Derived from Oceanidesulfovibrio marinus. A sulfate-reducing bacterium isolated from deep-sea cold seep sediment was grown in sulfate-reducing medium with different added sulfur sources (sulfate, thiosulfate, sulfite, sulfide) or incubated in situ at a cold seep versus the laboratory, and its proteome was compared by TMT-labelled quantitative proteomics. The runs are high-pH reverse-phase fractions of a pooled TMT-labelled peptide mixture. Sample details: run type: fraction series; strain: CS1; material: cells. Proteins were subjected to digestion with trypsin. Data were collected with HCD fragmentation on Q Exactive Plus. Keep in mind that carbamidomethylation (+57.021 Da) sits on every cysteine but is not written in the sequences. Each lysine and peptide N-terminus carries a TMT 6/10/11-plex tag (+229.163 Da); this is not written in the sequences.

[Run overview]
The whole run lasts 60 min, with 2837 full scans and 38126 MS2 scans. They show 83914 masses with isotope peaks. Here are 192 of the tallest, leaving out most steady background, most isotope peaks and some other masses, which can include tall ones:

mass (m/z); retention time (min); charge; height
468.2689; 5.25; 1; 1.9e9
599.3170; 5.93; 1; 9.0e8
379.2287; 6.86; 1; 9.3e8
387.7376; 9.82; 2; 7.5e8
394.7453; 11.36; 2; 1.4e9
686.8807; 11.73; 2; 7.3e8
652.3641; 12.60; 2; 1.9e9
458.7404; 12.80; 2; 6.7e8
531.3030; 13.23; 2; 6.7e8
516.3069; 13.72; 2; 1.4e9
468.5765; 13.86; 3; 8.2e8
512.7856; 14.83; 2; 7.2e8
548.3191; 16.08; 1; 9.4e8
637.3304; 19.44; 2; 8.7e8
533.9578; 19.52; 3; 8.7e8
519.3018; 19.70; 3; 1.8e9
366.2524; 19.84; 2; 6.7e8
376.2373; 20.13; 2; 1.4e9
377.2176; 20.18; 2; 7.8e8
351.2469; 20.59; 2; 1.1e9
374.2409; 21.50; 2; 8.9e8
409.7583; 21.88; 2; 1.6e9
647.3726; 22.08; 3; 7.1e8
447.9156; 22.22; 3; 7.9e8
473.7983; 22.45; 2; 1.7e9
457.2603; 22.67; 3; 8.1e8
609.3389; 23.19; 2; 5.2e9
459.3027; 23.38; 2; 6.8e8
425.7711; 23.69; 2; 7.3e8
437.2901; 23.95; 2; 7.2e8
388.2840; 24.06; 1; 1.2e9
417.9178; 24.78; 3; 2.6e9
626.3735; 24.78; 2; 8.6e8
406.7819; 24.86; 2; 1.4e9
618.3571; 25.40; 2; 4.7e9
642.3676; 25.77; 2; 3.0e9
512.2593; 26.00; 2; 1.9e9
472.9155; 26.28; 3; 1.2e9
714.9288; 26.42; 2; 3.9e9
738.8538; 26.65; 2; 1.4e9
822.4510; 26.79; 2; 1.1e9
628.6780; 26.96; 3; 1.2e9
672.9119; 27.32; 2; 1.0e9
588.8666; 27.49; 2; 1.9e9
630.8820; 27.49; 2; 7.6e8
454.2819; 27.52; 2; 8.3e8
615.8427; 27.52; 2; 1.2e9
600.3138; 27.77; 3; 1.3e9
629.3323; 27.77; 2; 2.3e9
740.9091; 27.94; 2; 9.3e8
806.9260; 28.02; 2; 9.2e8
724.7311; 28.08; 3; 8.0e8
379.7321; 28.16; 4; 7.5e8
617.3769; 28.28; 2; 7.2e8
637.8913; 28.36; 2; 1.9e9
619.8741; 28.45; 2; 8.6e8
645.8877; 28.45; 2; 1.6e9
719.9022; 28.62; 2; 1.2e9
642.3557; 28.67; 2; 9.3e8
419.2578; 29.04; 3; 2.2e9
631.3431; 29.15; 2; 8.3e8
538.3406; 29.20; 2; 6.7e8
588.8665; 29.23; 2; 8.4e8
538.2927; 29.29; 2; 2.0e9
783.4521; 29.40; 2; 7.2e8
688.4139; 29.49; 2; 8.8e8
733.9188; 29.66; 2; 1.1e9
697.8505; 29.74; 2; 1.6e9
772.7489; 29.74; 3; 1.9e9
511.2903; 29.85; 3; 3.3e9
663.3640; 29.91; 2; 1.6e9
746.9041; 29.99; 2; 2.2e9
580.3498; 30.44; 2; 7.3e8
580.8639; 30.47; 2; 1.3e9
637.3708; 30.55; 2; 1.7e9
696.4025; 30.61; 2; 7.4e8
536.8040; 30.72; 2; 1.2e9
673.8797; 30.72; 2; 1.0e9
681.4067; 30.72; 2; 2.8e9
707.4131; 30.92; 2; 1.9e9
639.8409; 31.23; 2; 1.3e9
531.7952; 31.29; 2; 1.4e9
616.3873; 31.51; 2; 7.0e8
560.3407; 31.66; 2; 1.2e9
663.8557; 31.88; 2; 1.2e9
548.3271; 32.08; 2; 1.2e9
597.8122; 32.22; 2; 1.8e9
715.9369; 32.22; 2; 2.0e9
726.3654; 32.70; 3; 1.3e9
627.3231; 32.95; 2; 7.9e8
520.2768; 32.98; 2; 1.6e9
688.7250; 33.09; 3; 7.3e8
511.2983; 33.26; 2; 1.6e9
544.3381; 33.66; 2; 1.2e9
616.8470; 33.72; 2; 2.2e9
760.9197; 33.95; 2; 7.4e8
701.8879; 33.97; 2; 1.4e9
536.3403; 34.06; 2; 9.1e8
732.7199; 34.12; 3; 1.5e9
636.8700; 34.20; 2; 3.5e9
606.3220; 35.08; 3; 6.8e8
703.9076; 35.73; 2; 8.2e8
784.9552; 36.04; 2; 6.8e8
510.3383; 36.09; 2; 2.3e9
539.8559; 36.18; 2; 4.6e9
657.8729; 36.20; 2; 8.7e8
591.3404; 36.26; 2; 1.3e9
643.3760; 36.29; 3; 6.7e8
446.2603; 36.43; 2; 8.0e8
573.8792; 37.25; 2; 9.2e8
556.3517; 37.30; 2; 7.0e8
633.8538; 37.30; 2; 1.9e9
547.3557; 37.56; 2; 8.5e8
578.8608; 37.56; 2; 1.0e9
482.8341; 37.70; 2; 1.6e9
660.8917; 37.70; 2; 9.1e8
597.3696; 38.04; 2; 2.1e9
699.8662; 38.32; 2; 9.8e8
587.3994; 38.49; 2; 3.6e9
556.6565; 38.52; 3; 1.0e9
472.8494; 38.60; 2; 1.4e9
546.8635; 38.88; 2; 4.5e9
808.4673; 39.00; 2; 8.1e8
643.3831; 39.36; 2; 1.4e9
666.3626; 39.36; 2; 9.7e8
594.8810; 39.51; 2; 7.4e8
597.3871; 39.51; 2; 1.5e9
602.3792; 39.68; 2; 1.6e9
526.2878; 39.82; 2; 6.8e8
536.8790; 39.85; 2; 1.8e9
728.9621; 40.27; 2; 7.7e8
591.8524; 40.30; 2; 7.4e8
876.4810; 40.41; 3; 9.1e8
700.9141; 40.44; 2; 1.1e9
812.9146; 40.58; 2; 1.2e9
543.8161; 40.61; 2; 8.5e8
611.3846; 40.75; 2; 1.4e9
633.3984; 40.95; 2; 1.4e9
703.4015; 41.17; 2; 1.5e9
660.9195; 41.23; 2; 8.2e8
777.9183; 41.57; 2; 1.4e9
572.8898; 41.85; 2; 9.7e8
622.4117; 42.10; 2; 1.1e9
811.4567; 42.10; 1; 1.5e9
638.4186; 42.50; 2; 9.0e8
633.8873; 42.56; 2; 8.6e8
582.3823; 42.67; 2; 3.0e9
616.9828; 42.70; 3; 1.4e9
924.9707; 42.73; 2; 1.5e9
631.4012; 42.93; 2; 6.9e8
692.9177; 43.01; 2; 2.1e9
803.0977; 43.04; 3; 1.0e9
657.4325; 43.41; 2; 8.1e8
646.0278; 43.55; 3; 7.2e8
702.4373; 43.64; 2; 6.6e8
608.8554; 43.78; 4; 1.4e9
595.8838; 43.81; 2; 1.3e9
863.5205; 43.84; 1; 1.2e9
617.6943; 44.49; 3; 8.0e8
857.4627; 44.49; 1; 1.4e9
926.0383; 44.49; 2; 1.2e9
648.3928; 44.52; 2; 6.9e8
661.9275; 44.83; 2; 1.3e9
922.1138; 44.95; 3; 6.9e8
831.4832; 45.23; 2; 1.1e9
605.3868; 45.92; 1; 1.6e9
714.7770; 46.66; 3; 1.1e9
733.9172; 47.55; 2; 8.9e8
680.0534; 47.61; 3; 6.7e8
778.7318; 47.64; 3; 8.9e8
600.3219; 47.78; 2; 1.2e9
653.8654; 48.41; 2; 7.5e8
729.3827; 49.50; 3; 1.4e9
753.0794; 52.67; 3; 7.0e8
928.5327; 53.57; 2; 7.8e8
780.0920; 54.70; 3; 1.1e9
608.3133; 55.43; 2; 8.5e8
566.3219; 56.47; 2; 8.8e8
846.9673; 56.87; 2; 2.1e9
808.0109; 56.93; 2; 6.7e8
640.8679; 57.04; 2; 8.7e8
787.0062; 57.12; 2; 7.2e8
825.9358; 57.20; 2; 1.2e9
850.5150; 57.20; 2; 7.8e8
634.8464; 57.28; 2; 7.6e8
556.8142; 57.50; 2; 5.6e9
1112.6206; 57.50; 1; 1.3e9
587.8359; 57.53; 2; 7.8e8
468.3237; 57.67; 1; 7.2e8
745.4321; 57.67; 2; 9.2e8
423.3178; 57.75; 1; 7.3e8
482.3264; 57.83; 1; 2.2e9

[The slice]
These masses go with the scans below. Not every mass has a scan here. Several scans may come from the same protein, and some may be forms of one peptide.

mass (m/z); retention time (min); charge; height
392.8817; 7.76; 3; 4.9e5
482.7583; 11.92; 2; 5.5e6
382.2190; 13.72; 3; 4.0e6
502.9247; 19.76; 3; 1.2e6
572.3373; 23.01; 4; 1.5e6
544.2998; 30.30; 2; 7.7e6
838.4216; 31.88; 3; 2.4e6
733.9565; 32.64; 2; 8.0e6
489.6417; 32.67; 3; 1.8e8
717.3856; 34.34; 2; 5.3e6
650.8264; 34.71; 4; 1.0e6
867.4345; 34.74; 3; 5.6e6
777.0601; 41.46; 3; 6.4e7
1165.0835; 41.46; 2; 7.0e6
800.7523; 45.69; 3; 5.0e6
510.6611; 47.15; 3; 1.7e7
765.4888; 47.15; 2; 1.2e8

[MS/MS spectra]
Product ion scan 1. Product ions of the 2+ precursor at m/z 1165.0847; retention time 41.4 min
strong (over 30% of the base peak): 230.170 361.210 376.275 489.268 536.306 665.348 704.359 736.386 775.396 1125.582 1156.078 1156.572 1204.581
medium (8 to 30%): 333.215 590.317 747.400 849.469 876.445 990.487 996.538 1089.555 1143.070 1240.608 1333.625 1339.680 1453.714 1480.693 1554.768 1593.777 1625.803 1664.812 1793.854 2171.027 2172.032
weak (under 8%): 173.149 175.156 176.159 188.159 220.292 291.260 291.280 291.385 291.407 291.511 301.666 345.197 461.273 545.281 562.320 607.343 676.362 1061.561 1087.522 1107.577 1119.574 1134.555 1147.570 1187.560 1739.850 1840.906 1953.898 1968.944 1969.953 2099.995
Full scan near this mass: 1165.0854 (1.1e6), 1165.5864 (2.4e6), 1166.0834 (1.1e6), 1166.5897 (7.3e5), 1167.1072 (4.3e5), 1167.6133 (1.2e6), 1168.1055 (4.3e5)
Call: MQTNATNVDEFIAECK, 0.99
Source protein: Tetratricopeptide repeat protein (DQK91_19610, A0A6P1ZFD9)
Assignments:
230.17 intact tag
1156.57 precursor-NH3++
736.39 y4
536.31 y2
489.27 b2
361.21 b1
1125.58 y7
1204.58 b9
665.35 y3
376.28 y1
775.40 b5
1156.08 precursor-H2O++
704.36 b4
590.32 b3
1240.61 y8
876.45 b6
996.54 y6
1089.56 b8
849.47 y5
990.49 b7
1593.78 b12
1453.71 y10
1333.63 b10
1554.77 y11
333.22 a1
1480.69 b11
1793.85 b14
1339.68 y9
1664.81 b13
1625.80 y12
747.40 a5
1107.58 y7-H2O
461.27 a2
562.32 a3
1840.91 y14
1739.85 y13
1969.95 y15 M+1
1953.90 b15
1187.56 b9-NH3
676.36 a4
1061.56 a8
1968.94 y15

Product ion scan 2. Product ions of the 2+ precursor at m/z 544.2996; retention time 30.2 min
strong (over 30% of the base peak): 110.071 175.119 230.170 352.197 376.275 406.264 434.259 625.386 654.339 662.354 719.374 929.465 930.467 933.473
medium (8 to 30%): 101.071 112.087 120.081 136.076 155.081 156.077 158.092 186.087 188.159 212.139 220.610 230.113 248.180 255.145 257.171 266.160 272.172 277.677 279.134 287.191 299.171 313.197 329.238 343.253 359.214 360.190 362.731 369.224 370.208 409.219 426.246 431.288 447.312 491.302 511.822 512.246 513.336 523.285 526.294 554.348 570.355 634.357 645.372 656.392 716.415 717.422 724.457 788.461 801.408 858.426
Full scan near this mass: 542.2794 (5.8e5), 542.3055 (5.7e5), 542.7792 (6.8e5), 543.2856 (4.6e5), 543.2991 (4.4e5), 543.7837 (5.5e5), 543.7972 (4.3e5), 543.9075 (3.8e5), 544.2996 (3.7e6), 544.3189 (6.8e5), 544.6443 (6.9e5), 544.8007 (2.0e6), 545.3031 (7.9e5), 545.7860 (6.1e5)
Call: GFPMGPPR, 0.99
Source protein: Dihydrodipicolinate synthase family protein (DQK91_15275, A0A6P1ZHI1)
Assignments:
719.37 b5
230.17 intact tag
175.12 y1
434.26 b2
654.34 y6
352.20 y3-NH3
662.35 b4
406.26 a2
120.08 imm. F
287.19 b1
255.15 y2-NH3
409.22 y4-NH3
112.09 imm. R-NH3
158.09 y1-NH3
369.22 y3
426.25 y4
272.17 y2
634.36 a4
801.41 y7

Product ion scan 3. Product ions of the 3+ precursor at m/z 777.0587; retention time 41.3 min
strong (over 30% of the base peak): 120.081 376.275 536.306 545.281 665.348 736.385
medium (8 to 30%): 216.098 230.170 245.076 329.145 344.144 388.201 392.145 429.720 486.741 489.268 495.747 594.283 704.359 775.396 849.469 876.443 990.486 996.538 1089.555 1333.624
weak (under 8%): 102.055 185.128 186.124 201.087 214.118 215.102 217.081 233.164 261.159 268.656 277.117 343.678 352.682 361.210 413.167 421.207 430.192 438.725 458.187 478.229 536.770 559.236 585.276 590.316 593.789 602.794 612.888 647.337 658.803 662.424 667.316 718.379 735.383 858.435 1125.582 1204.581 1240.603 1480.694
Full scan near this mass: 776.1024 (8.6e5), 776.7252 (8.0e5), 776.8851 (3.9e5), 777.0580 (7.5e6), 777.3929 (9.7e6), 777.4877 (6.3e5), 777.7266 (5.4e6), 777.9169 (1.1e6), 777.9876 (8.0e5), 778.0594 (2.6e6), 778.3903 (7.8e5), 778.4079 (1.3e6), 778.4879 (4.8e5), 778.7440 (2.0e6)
Same neutral mass as scan 1, at another charge and at about the same time. The peaks in common include that scan's y1, y2, y3, y4, y5, y6, y7 and y8.
Call: MQTNATNVDEFIAECK, 0.99
Source protein: Tetratricopeptide repeat protein (DQK91_19610, A0A6P1ZFD9)
Assignments:
736.39 y4
536.31 y2
665.35 y3
120.08 imm. F
376.28 y1
775.40 b5
990.49 b7
849.47 y5
245.08 internal-DE
876.44 b6
230.17 intact tag
704.36 b4
1333.62 b10
1089.56 b8
344.14 internal-VDE
489.27 b2
216.10 internal-TN
996.54 y6
329.15 internal-NVD
392.15 internal-DEF
214.12 internal-NV
233.16 internal-FI-CO
590.32 b3
1480.69 b11
215.10 internal-VD
1204.58 b9
647.34 y3-H2O
430.19 internal-TNVD
1240.60 y8
261.16 internal-FI
458.19 internal-NVDE
186.12 internal-NV-CO
185.13 internal-IA
858.44 b6-H2O
201.09 internal-AE
361.21 b1
268.66 y2++
102.06 imm. E
718.38 y4-H2O
277.12 internal-EF
1125.58 y7
217.08 internal-DE-CO

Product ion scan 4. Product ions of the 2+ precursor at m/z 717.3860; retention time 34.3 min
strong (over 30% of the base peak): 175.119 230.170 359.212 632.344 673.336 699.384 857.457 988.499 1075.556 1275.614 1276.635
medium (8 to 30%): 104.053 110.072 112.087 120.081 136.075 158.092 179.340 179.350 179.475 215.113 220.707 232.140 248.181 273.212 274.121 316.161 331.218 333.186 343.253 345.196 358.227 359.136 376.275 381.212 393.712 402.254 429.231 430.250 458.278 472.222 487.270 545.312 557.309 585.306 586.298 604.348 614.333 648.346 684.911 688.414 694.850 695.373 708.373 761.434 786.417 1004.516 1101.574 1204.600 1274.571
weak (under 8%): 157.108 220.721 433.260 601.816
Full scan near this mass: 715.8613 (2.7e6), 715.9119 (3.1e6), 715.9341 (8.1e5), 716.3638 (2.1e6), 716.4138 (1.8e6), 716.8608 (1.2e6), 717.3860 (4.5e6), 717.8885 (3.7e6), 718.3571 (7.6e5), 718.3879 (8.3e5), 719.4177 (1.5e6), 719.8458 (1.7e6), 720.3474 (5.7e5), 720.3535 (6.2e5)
Call: EAGGEIAMLTGR, 0.99
Source protein: Dihydrodipicolinate synthase family protein (DQK91_15275, A0A6P1ZHI1)
Assignments:
230.17 intact tag
175.12 y1
359.21 b1
1075.56 y11
857.46 b7
673.34 b5
988.50 b8
708.37 precursor-H2O++
158.09 y1-NH3
430.25 b2
1004.52 y10
331.22 a1
761.43 y7
786.42 b6
316.16 y3-NH3
232.14 y2
104.05 imm. M
112.09 imm. R-NH3
215.11 y2-NH3
1101.57 b9
487.27 b3
648.35 y6
333.19 y3
402.25 a2
157.11 y1-H2O

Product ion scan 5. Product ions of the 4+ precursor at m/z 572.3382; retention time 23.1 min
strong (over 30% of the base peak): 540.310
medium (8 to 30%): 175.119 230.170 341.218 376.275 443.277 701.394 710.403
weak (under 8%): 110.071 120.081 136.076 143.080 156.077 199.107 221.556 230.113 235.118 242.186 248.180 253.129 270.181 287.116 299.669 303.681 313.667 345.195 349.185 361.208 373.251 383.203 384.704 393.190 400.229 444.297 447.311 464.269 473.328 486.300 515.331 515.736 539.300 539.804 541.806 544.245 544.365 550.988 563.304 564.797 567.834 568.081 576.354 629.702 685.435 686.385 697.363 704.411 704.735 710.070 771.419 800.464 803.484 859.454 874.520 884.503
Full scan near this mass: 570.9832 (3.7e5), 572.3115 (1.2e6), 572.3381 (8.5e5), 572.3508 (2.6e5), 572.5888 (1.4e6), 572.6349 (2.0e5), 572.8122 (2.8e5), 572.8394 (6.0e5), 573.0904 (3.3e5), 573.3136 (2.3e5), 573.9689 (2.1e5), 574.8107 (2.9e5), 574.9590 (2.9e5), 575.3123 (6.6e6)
Call: SAKPEMALDQKPQR, 0.25
Source protein: DUF1499 domain-containing protein (DQK91_16880, A0A6P1ZG42), if the peptide is right
Assignments:
443.28 y5++
230.17 intact tag
701.39 b9++
175.12 y1
771.42 y11++
629.70 b11+++
373.25 b3++
400.23 y3
486.30 b5++
567.83 precursor-H2O++++
383.20 y3-NH3
704.74 b13+++
568.08 precursor-NH3++++

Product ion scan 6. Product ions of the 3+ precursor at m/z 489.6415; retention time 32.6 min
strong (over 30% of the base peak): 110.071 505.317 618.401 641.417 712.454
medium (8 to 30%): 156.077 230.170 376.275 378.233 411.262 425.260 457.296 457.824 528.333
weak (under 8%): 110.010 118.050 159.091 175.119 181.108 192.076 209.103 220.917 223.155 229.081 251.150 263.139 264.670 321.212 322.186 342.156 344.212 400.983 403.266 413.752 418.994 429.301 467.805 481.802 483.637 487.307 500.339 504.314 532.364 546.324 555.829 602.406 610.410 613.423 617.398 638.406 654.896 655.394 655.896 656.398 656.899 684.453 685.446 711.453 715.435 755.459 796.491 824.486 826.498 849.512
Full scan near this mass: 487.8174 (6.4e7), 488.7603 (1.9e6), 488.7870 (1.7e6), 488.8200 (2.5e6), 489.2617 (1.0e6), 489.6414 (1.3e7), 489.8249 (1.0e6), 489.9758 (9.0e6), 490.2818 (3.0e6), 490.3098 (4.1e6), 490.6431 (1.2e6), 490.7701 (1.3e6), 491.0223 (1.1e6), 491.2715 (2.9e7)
Call: NLALAHLEK, 0.99
Source protein: Tetratricopeptide repeat protein (DQK91_19610, A0A6P1ZFD9)
Assignments:
110.07 imm. H
712.45 b5
505.32 y2
618.40 y3
641.42 b4
528.33 b3
378.23 y4++
425.26 b6++
376.28 y1
230.17 intact tag
457.30 b2
251.15 internal-HL
755.46 y4
223.16 internal-HL-CO
209.10 internal-AH
481.80 b7++
344.21 b1
181.11 internal-AH-CO
487.31 y2-H2O
546.32 b8++
413.75 y5++
826.50 y5
483.64 precursor-H2O+++
322.19 internal-LAH
429.30 a2
849.51 b6
613.42 a4
500.34 a3

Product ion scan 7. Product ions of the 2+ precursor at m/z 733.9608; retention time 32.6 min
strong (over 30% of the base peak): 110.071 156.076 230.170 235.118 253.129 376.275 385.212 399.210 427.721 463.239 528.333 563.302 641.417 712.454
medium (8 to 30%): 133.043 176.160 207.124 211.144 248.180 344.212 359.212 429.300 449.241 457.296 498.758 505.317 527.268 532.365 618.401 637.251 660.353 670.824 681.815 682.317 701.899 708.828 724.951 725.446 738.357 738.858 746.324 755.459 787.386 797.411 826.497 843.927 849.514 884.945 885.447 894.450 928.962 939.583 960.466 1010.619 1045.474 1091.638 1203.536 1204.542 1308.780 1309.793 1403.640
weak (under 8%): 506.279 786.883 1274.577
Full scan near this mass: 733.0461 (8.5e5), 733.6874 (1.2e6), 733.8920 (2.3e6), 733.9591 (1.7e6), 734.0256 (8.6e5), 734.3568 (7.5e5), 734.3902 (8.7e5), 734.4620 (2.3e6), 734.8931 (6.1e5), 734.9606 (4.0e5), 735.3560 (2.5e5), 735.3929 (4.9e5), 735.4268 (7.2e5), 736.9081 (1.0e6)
The same neutral mass as scan 6, at another charge and at about the same time. Recurring here: scan 6's b4, b5, b6, y1, y2, y3, y4 and y5.
Call: NLALAHLEK, 0.99
Source protein: Tetratricopeptide repeat protein (DQK91_19610, A0A6P1ZFD9)
Assignments:
230.17 intact tag
110.07 imm. H
376.28 y1
528.33 b3
641.42 b4
712.45 b5
755.46 y4
457.30 b2
505.32 y2
826.50 y5
618.40 y3
344.21 b1
725.45 precursor-NH3++
1010.62 y7
849.51 b6
939.58 y6
429.30 a2
724.95 precursor-H2O++
1091.64 b8

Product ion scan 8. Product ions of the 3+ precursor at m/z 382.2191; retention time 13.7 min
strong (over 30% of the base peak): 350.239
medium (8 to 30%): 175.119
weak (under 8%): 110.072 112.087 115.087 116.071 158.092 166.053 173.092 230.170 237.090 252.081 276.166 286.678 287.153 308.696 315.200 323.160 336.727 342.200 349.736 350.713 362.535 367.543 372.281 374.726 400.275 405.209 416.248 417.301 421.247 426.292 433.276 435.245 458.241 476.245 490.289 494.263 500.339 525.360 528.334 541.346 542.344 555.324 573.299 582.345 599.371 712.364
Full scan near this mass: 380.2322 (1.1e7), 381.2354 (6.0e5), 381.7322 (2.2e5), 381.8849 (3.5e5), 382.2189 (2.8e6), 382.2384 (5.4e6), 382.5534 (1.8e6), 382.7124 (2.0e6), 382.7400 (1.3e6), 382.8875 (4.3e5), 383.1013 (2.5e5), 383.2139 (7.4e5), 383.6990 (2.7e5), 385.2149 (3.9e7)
Call: WRPAETR, 0.99
Source protein: Phage portal protein (E8L03_00360, A0ABX6NCI9)
Assignments:
175.12 y1
276.17 y2
286.68 b2++
573.30 y5
555.32 b2-NH3
435.25 b5++
230.17 intact tag
158.09 y1-NH3
405.21 y3
112.09 imm. R-NH3
416.25 b1
476.25 y4
287.15 y5++

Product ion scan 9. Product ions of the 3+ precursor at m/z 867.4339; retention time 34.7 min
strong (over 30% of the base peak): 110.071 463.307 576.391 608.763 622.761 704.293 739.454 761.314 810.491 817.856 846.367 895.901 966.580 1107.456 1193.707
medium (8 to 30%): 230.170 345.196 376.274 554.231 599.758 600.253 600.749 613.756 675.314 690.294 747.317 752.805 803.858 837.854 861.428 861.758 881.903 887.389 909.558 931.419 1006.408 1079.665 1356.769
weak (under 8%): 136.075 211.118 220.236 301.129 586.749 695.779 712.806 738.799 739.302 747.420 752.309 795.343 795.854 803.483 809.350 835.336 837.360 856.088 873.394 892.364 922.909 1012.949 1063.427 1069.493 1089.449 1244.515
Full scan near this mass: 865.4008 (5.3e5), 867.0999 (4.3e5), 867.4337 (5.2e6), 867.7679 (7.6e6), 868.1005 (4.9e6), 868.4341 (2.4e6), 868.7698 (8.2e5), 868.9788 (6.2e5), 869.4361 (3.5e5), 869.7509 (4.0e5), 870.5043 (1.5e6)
Call: DNSECGNTHYNLGVAYLSK, 0.99
Source protein: Tetratricopeptide repeat protein (DQK91_19610, A0A6P1ZFD9)
Assignments:
761.31 b11++
810.49 y5
966.58 y7
622.76 b9++
110.07 imm. H
463.31 y2
739.45 y4
846.37 b13++
817.86 b12++
704.29 b10++
576.39 y3
1107.46 b8
1193.71 y9
895.90 b14++
376.27 y1
931.42 b15++
861.76 precursor-NH3+++
1079.67 y8
909.56 y6
230.17 intact tag
1356.77 y10
613.76 b9-H2O++
1006.41 b7
675.31 b4
752.81 b11-NH3++
837.85 b13-NH3++
345.20 b1
887.39 b14-NH3++
861.43 precursor-H2O+++
1012.95 b16++
1089.45 b8-H2O
747.42 y11++
809.35 b12-NH3++
1244.52 b9
922.91 b15-NH3++
301.13 internal-HY
835.34 b5
892.36 b6
136.08 imm. Y
752.31 b11-H2O++
837.36 b13-H2O++
1069.49 b17++
695.78 b10-NH3++

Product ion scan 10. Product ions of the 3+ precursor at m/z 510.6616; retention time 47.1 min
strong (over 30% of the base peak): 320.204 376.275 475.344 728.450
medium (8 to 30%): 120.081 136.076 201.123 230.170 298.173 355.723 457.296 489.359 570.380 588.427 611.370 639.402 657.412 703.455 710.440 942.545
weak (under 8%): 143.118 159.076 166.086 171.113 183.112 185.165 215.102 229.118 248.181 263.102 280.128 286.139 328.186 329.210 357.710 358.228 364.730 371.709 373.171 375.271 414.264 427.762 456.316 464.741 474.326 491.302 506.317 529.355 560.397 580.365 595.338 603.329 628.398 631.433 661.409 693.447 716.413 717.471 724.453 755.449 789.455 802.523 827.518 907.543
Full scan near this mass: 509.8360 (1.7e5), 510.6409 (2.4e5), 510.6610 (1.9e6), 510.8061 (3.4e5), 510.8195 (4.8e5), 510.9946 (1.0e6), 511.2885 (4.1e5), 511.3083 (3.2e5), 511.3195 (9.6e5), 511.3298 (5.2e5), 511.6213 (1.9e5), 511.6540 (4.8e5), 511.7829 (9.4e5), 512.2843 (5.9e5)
Call: GAVISAVDLVK, 0.99
Source protein: Cofactor-independent phosphoglycerate mutase (DQK91_00455, A0A6M4XB28)
Assignments:
376.28 y1
475.34 y2
728.45 b6
457.30 b3
703.46 y4
942.55 b8
639.40 b5-H2O
570.38 b4
657.41 b5
588.43 y3
230.17 intact tag
201.12 internal-IS
710.44 b6-H2O
215.10 internal-VD
286.14 internal-AVD
373.17 internal-SAVD
229.12 internal-DL
159.08 internal-SA
171.11 internal-AV
827.52 b7
183.11 internal-IS-H2O
358.23 b2
143.12 internal-AV-CO
802.52 y5
328.19 internal-VDL

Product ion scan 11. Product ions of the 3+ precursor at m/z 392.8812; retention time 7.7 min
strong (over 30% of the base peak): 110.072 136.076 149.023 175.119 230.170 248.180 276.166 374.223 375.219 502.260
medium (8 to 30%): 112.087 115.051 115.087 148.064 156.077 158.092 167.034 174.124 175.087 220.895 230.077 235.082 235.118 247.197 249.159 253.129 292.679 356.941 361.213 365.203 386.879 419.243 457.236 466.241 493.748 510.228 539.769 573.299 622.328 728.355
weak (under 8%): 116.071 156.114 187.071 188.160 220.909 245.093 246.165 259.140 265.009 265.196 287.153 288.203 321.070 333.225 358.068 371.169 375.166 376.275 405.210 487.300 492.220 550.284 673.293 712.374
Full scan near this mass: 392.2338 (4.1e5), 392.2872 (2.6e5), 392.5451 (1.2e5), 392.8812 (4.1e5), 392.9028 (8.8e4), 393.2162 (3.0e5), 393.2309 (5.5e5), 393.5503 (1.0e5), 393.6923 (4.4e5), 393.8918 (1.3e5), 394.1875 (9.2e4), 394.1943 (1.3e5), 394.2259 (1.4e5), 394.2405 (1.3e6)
Relative to scan 8, this peptide measures about 31.99 Da heavier. The peaks in common include scan 8's y1, y2, y3, y5 and y5++.
Call: W(diox)RPAETR, 0.90
Source protein: Phage portal protein (E8L03_00360, A0ABX6NCI9)
Assignments:
175.12 y1
276.17 y2
230.17 intact tag
573.30 y5
365.20 y6++
112.09 imm. R-NH3
158.09 y1-NH3
386.88 precursor-H2O+++
405.21 y3
287.15 y5++
712.37 y6-NH3
259.14 y2-NH3

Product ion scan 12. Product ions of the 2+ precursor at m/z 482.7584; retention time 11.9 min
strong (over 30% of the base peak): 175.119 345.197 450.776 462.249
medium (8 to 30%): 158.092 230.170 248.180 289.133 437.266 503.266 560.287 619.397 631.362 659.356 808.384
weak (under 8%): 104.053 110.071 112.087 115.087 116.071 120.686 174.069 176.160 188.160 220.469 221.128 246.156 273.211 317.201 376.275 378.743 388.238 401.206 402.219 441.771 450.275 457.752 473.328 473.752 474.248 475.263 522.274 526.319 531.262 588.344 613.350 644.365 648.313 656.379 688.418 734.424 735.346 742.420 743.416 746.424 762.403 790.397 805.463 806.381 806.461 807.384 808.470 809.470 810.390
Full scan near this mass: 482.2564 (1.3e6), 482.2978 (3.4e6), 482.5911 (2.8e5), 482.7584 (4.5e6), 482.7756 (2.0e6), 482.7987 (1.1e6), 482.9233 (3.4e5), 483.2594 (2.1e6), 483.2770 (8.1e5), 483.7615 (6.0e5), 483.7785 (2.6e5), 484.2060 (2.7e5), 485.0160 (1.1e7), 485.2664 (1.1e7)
Call: SADGVMR, 0.98
Source protein: Cofactor-independent phosphoglycerate mutase (DQK91_00455, A0A6M4XB28)
Assignments:
175.12 y1
462.25 y4
503.27 b3
230.17 intact tag
659.36 b5
158.09 y1-NH3
560.29 b4
289.13 y2-NH3
631.36 a5
104.05 imm. M
790.40 b6
112.09 imm. R-NH3
473.75 precursor-H2O++
317.20 b1
648.31 y6
388.24 b2
474.25 precursor-NH3++
762.40 a6

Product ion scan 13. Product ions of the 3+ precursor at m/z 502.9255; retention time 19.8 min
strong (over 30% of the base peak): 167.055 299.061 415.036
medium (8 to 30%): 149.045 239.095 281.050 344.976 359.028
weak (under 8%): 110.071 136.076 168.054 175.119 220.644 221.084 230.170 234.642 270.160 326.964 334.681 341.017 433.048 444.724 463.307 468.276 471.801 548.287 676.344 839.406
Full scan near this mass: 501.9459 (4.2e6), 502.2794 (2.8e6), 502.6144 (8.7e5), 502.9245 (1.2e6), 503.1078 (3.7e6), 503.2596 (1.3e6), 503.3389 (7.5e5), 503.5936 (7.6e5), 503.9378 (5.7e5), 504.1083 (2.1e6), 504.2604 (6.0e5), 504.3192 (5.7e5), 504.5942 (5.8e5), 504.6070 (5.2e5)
Call: THAEYGAMLER, 0.90
Source protein: Phage portal protein (E8L03_00360, A0ABX6NCI9)
Assignments:
334.68 b4++
234.64 b2++
676.34 y6
136.08 imm. Y
468.28 b2
270.16 b3++
175.12 y1
839.41 y7
110.07 imm. H
230.17 intact tag
548.29 y4
444.72 b6++

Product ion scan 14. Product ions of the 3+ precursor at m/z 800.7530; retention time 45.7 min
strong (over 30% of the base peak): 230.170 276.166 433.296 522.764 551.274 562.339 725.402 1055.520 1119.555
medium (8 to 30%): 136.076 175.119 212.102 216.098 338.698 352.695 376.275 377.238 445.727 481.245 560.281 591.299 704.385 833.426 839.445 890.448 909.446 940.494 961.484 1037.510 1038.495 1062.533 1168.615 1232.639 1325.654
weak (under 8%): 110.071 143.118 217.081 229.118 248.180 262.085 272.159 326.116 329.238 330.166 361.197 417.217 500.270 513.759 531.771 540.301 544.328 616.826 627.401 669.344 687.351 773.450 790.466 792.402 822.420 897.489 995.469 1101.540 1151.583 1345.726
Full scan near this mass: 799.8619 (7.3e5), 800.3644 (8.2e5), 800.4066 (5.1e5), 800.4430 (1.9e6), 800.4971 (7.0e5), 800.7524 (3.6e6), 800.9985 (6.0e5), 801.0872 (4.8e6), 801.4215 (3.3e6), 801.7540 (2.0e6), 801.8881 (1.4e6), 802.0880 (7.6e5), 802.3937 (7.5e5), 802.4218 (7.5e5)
Call: VM(ox)DIEGATGLLDTNYEGK, 0.99
Source protein: Cofactor-independent phosphoglycerate mutase (DQK91_00455, A0A6M4XB28)
Assignments:
433.30 y2
562.34 y3
725.40 y4
1119.56 b9
230.17 intact tag
1055.52 y7
839.45 y5
376.28 y1
833.43 b5
961.48 b7
890.45 b6
1232.64 b10
940.49 y6
1038.50 y7-NH3
704.39 b4
591.30 b3
136.08 imm. Y
1062.53 b8
1037.51 y7-H2O
216.10 internal-TN
217.08 internal-DT
329.24 b1
229.12 internal-DI
1151.58 y8-NH3
544.33 y3-H2O
822.42 y5-NH3
1101.54 b9-H2O
897.49 b7-CH4SO
1345.73 b11
272.16 internal-TGL
330.17 internal-LDT

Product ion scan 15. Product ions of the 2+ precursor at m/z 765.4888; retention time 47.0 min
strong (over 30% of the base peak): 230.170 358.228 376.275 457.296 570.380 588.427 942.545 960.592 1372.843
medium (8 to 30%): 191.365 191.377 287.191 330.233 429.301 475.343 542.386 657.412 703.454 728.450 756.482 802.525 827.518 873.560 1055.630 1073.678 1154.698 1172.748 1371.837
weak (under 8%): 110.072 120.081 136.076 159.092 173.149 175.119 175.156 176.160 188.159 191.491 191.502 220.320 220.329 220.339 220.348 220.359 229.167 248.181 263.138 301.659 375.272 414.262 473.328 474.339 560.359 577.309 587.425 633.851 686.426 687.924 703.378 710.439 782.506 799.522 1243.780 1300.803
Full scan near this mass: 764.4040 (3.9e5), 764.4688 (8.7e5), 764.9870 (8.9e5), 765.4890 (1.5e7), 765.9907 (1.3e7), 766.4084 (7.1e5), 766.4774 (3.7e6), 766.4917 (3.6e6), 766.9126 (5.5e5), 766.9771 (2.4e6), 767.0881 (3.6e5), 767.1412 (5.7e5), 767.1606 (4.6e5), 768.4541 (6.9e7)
Same neutral mass as scan 10, at another charge and at about the same time. Recurring here: scan 10's b6, b7, b8, y1, y2, y3, y4 and y5.
Call: GAVISAVDLVK, 0.99
Source protein: Cofactor-independent phosphoglycerate mutase (DQK91_00455, A0A6M4XB28)
Assignments:
376.28 y1
588.43 y3
457.30 b3
942.55 b8
230.17 intact tag
570.38 b4
960.59 y7
358.23 b2
703.45 y4
1073.68 y8
1154.70 b10
475.34 y2
728.45 b6
802.53 y5
756.48 precursor-H2O++
657.41 b5
1055.63 b9
827.52 b7
873.56 y6
1172.75 y9
287.19 b1
429.30 a3
542.39 a4
330.23 a2
1243.78 y10
710.44 b6-H2O
799.52 a7
686.43 y4-NH3

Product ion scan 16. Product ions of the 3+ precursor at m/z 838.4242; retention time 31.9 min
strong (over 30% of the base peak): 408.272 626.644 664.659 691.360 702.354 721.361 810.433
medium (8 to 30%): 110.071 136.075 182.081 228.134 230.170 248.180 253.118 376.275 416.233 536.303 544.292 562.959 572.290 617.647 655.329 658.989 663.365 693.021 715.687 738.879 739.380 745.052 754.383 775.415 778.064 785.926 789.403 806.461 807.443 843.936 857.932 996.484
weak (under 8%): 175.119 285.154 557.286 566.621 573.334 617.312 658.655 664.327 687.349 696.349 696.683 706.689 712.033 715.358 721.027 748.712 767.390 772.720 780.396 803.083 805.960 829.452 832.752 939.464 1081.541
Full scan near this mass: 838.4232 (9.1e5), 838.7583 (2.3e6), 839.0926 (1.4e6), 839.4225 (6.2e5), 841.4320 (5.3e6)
Call: LKDNSECGNTHYNLGVAY, 0.99
Source protein: Tetratricopeptide repeat protein (DQK91_19610, A0A6P1ZFD9)
Assignments:
408.27 b3++
110.07 imm. H
789.40 b10++
857.93 b11++
230.17 intact tag
739.38 b9++ M+1
182.08 y1
253.12 y2
738.88 b9++
136.08 imm. Y
228.13 internal-GVA
996.48 b13++
780.40 b10-H2O++
285.15 internal-NLG
939.46 b12++
1081.54 b15++
573.33 b6++
832.75 precursor-NH3+++

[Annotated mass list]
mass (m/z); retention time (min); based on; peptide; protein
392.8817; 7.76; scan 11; W(diox)RPAETR; Phage portal protein (A0ABX6NCI9)
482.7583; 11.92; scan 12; SADGVMR; Cofactor-independent phosphoglycerate mutase (A0A6M4XB28)
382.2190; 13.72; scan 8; WRPAETR; Phage portal protein (A0ABX6NCI9)
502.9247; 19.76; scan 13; THAEYGAMLER; Phage portal protein (A0ABX6NCI9)
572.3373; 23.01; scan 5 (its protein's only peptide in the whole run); SAKPEMALDQKPQR (only a guess); DUF1499 domain-containing protein (A0A6P1ZG42), if the peptide is right (rests on one peptide)
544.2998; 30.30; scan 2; GFPMGPPR; Dihydrodipicolinate synthase family protein (A0A6P1ZHI1)
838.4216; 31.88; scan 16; LKDNSECGNTHYNLGVAY; Tetratricopeptide repeat protein (A0A6P1ZFD9)
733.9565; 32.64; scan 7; NLALAHLEK; Tetratricopeptide repeat protein (A0A6P1ZFD9)
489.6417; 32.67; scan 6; NLALAHLEK; Tetratricopeptide repeat protein (A0A6P1ZFD9)
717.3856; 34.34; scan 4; EAGGEIAMLTGR; Dihydrodipicolinate synthase family protein (A0A6P1ZHI1)
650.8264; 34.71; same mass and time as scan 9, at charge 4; DNSECGNTHYNLGVAYLSK; Tetratricopeptide repeat protein (A0A6P1ZFD9)
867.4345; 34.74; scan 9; DNSECGNTHYNLGVAYLSK; Tetratricopeptide repeat protein (A0A6P1ZFD9)
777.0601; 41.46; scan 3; MQTNATNVDEFIAECK; Tetratricopeptide repeat protein (A0A6P1ZFD9)
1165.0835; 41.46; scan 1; MQTNATNVDEFIAECK; Tetratricopeptide repeat protein (A0A6P1ZFD9)
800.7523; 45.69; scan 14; VM(ox)DIEGATGLLDTNYEGK; Cofactor-independent phosphoglycerate mutase (A0A6M4XB28)
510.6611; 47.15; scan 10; GAVISAVDLVK; Cofactor-independent phosphoglycerate mutase (A0A6M4XB28)
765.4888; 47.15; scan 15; GAVISAVDLVK; Cofactor-independent phosphoglycerate mutase (A0A6M4XB28)

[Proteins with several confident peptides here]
- Scans 1, 3, 6, 7, 9 and 16: 4 peptides of Tetratricopeptide repeat protein (DQK91_19610, A0A6P1ZFD9). These scans cover residues 1-16, 19-39 and 167-175 of its 207 residues.
- Scans 2 and 4: 2 peptides of Dihydrodipicolinate synthase family protein (DQK91_15275, A0A6P1ZHI1). These scans cover residues 170-181 and 255-262 of its 290 residues.
- Scans 8, 11 and 13: 2 peptides of Phage portal protein (E8L03_00360, A0ABX6NCI9). These scans cover residues 9-19 and 195-201 of its 462 residues.
- Scans 10, 12, 14 and 15: 3 peptides of Cofactor-independent phosphoglycerate mutase (DQK91_00455, A0A6M4XB28). These scans cover residues 110-116, 243-253 and 263-280 of its 411 residues.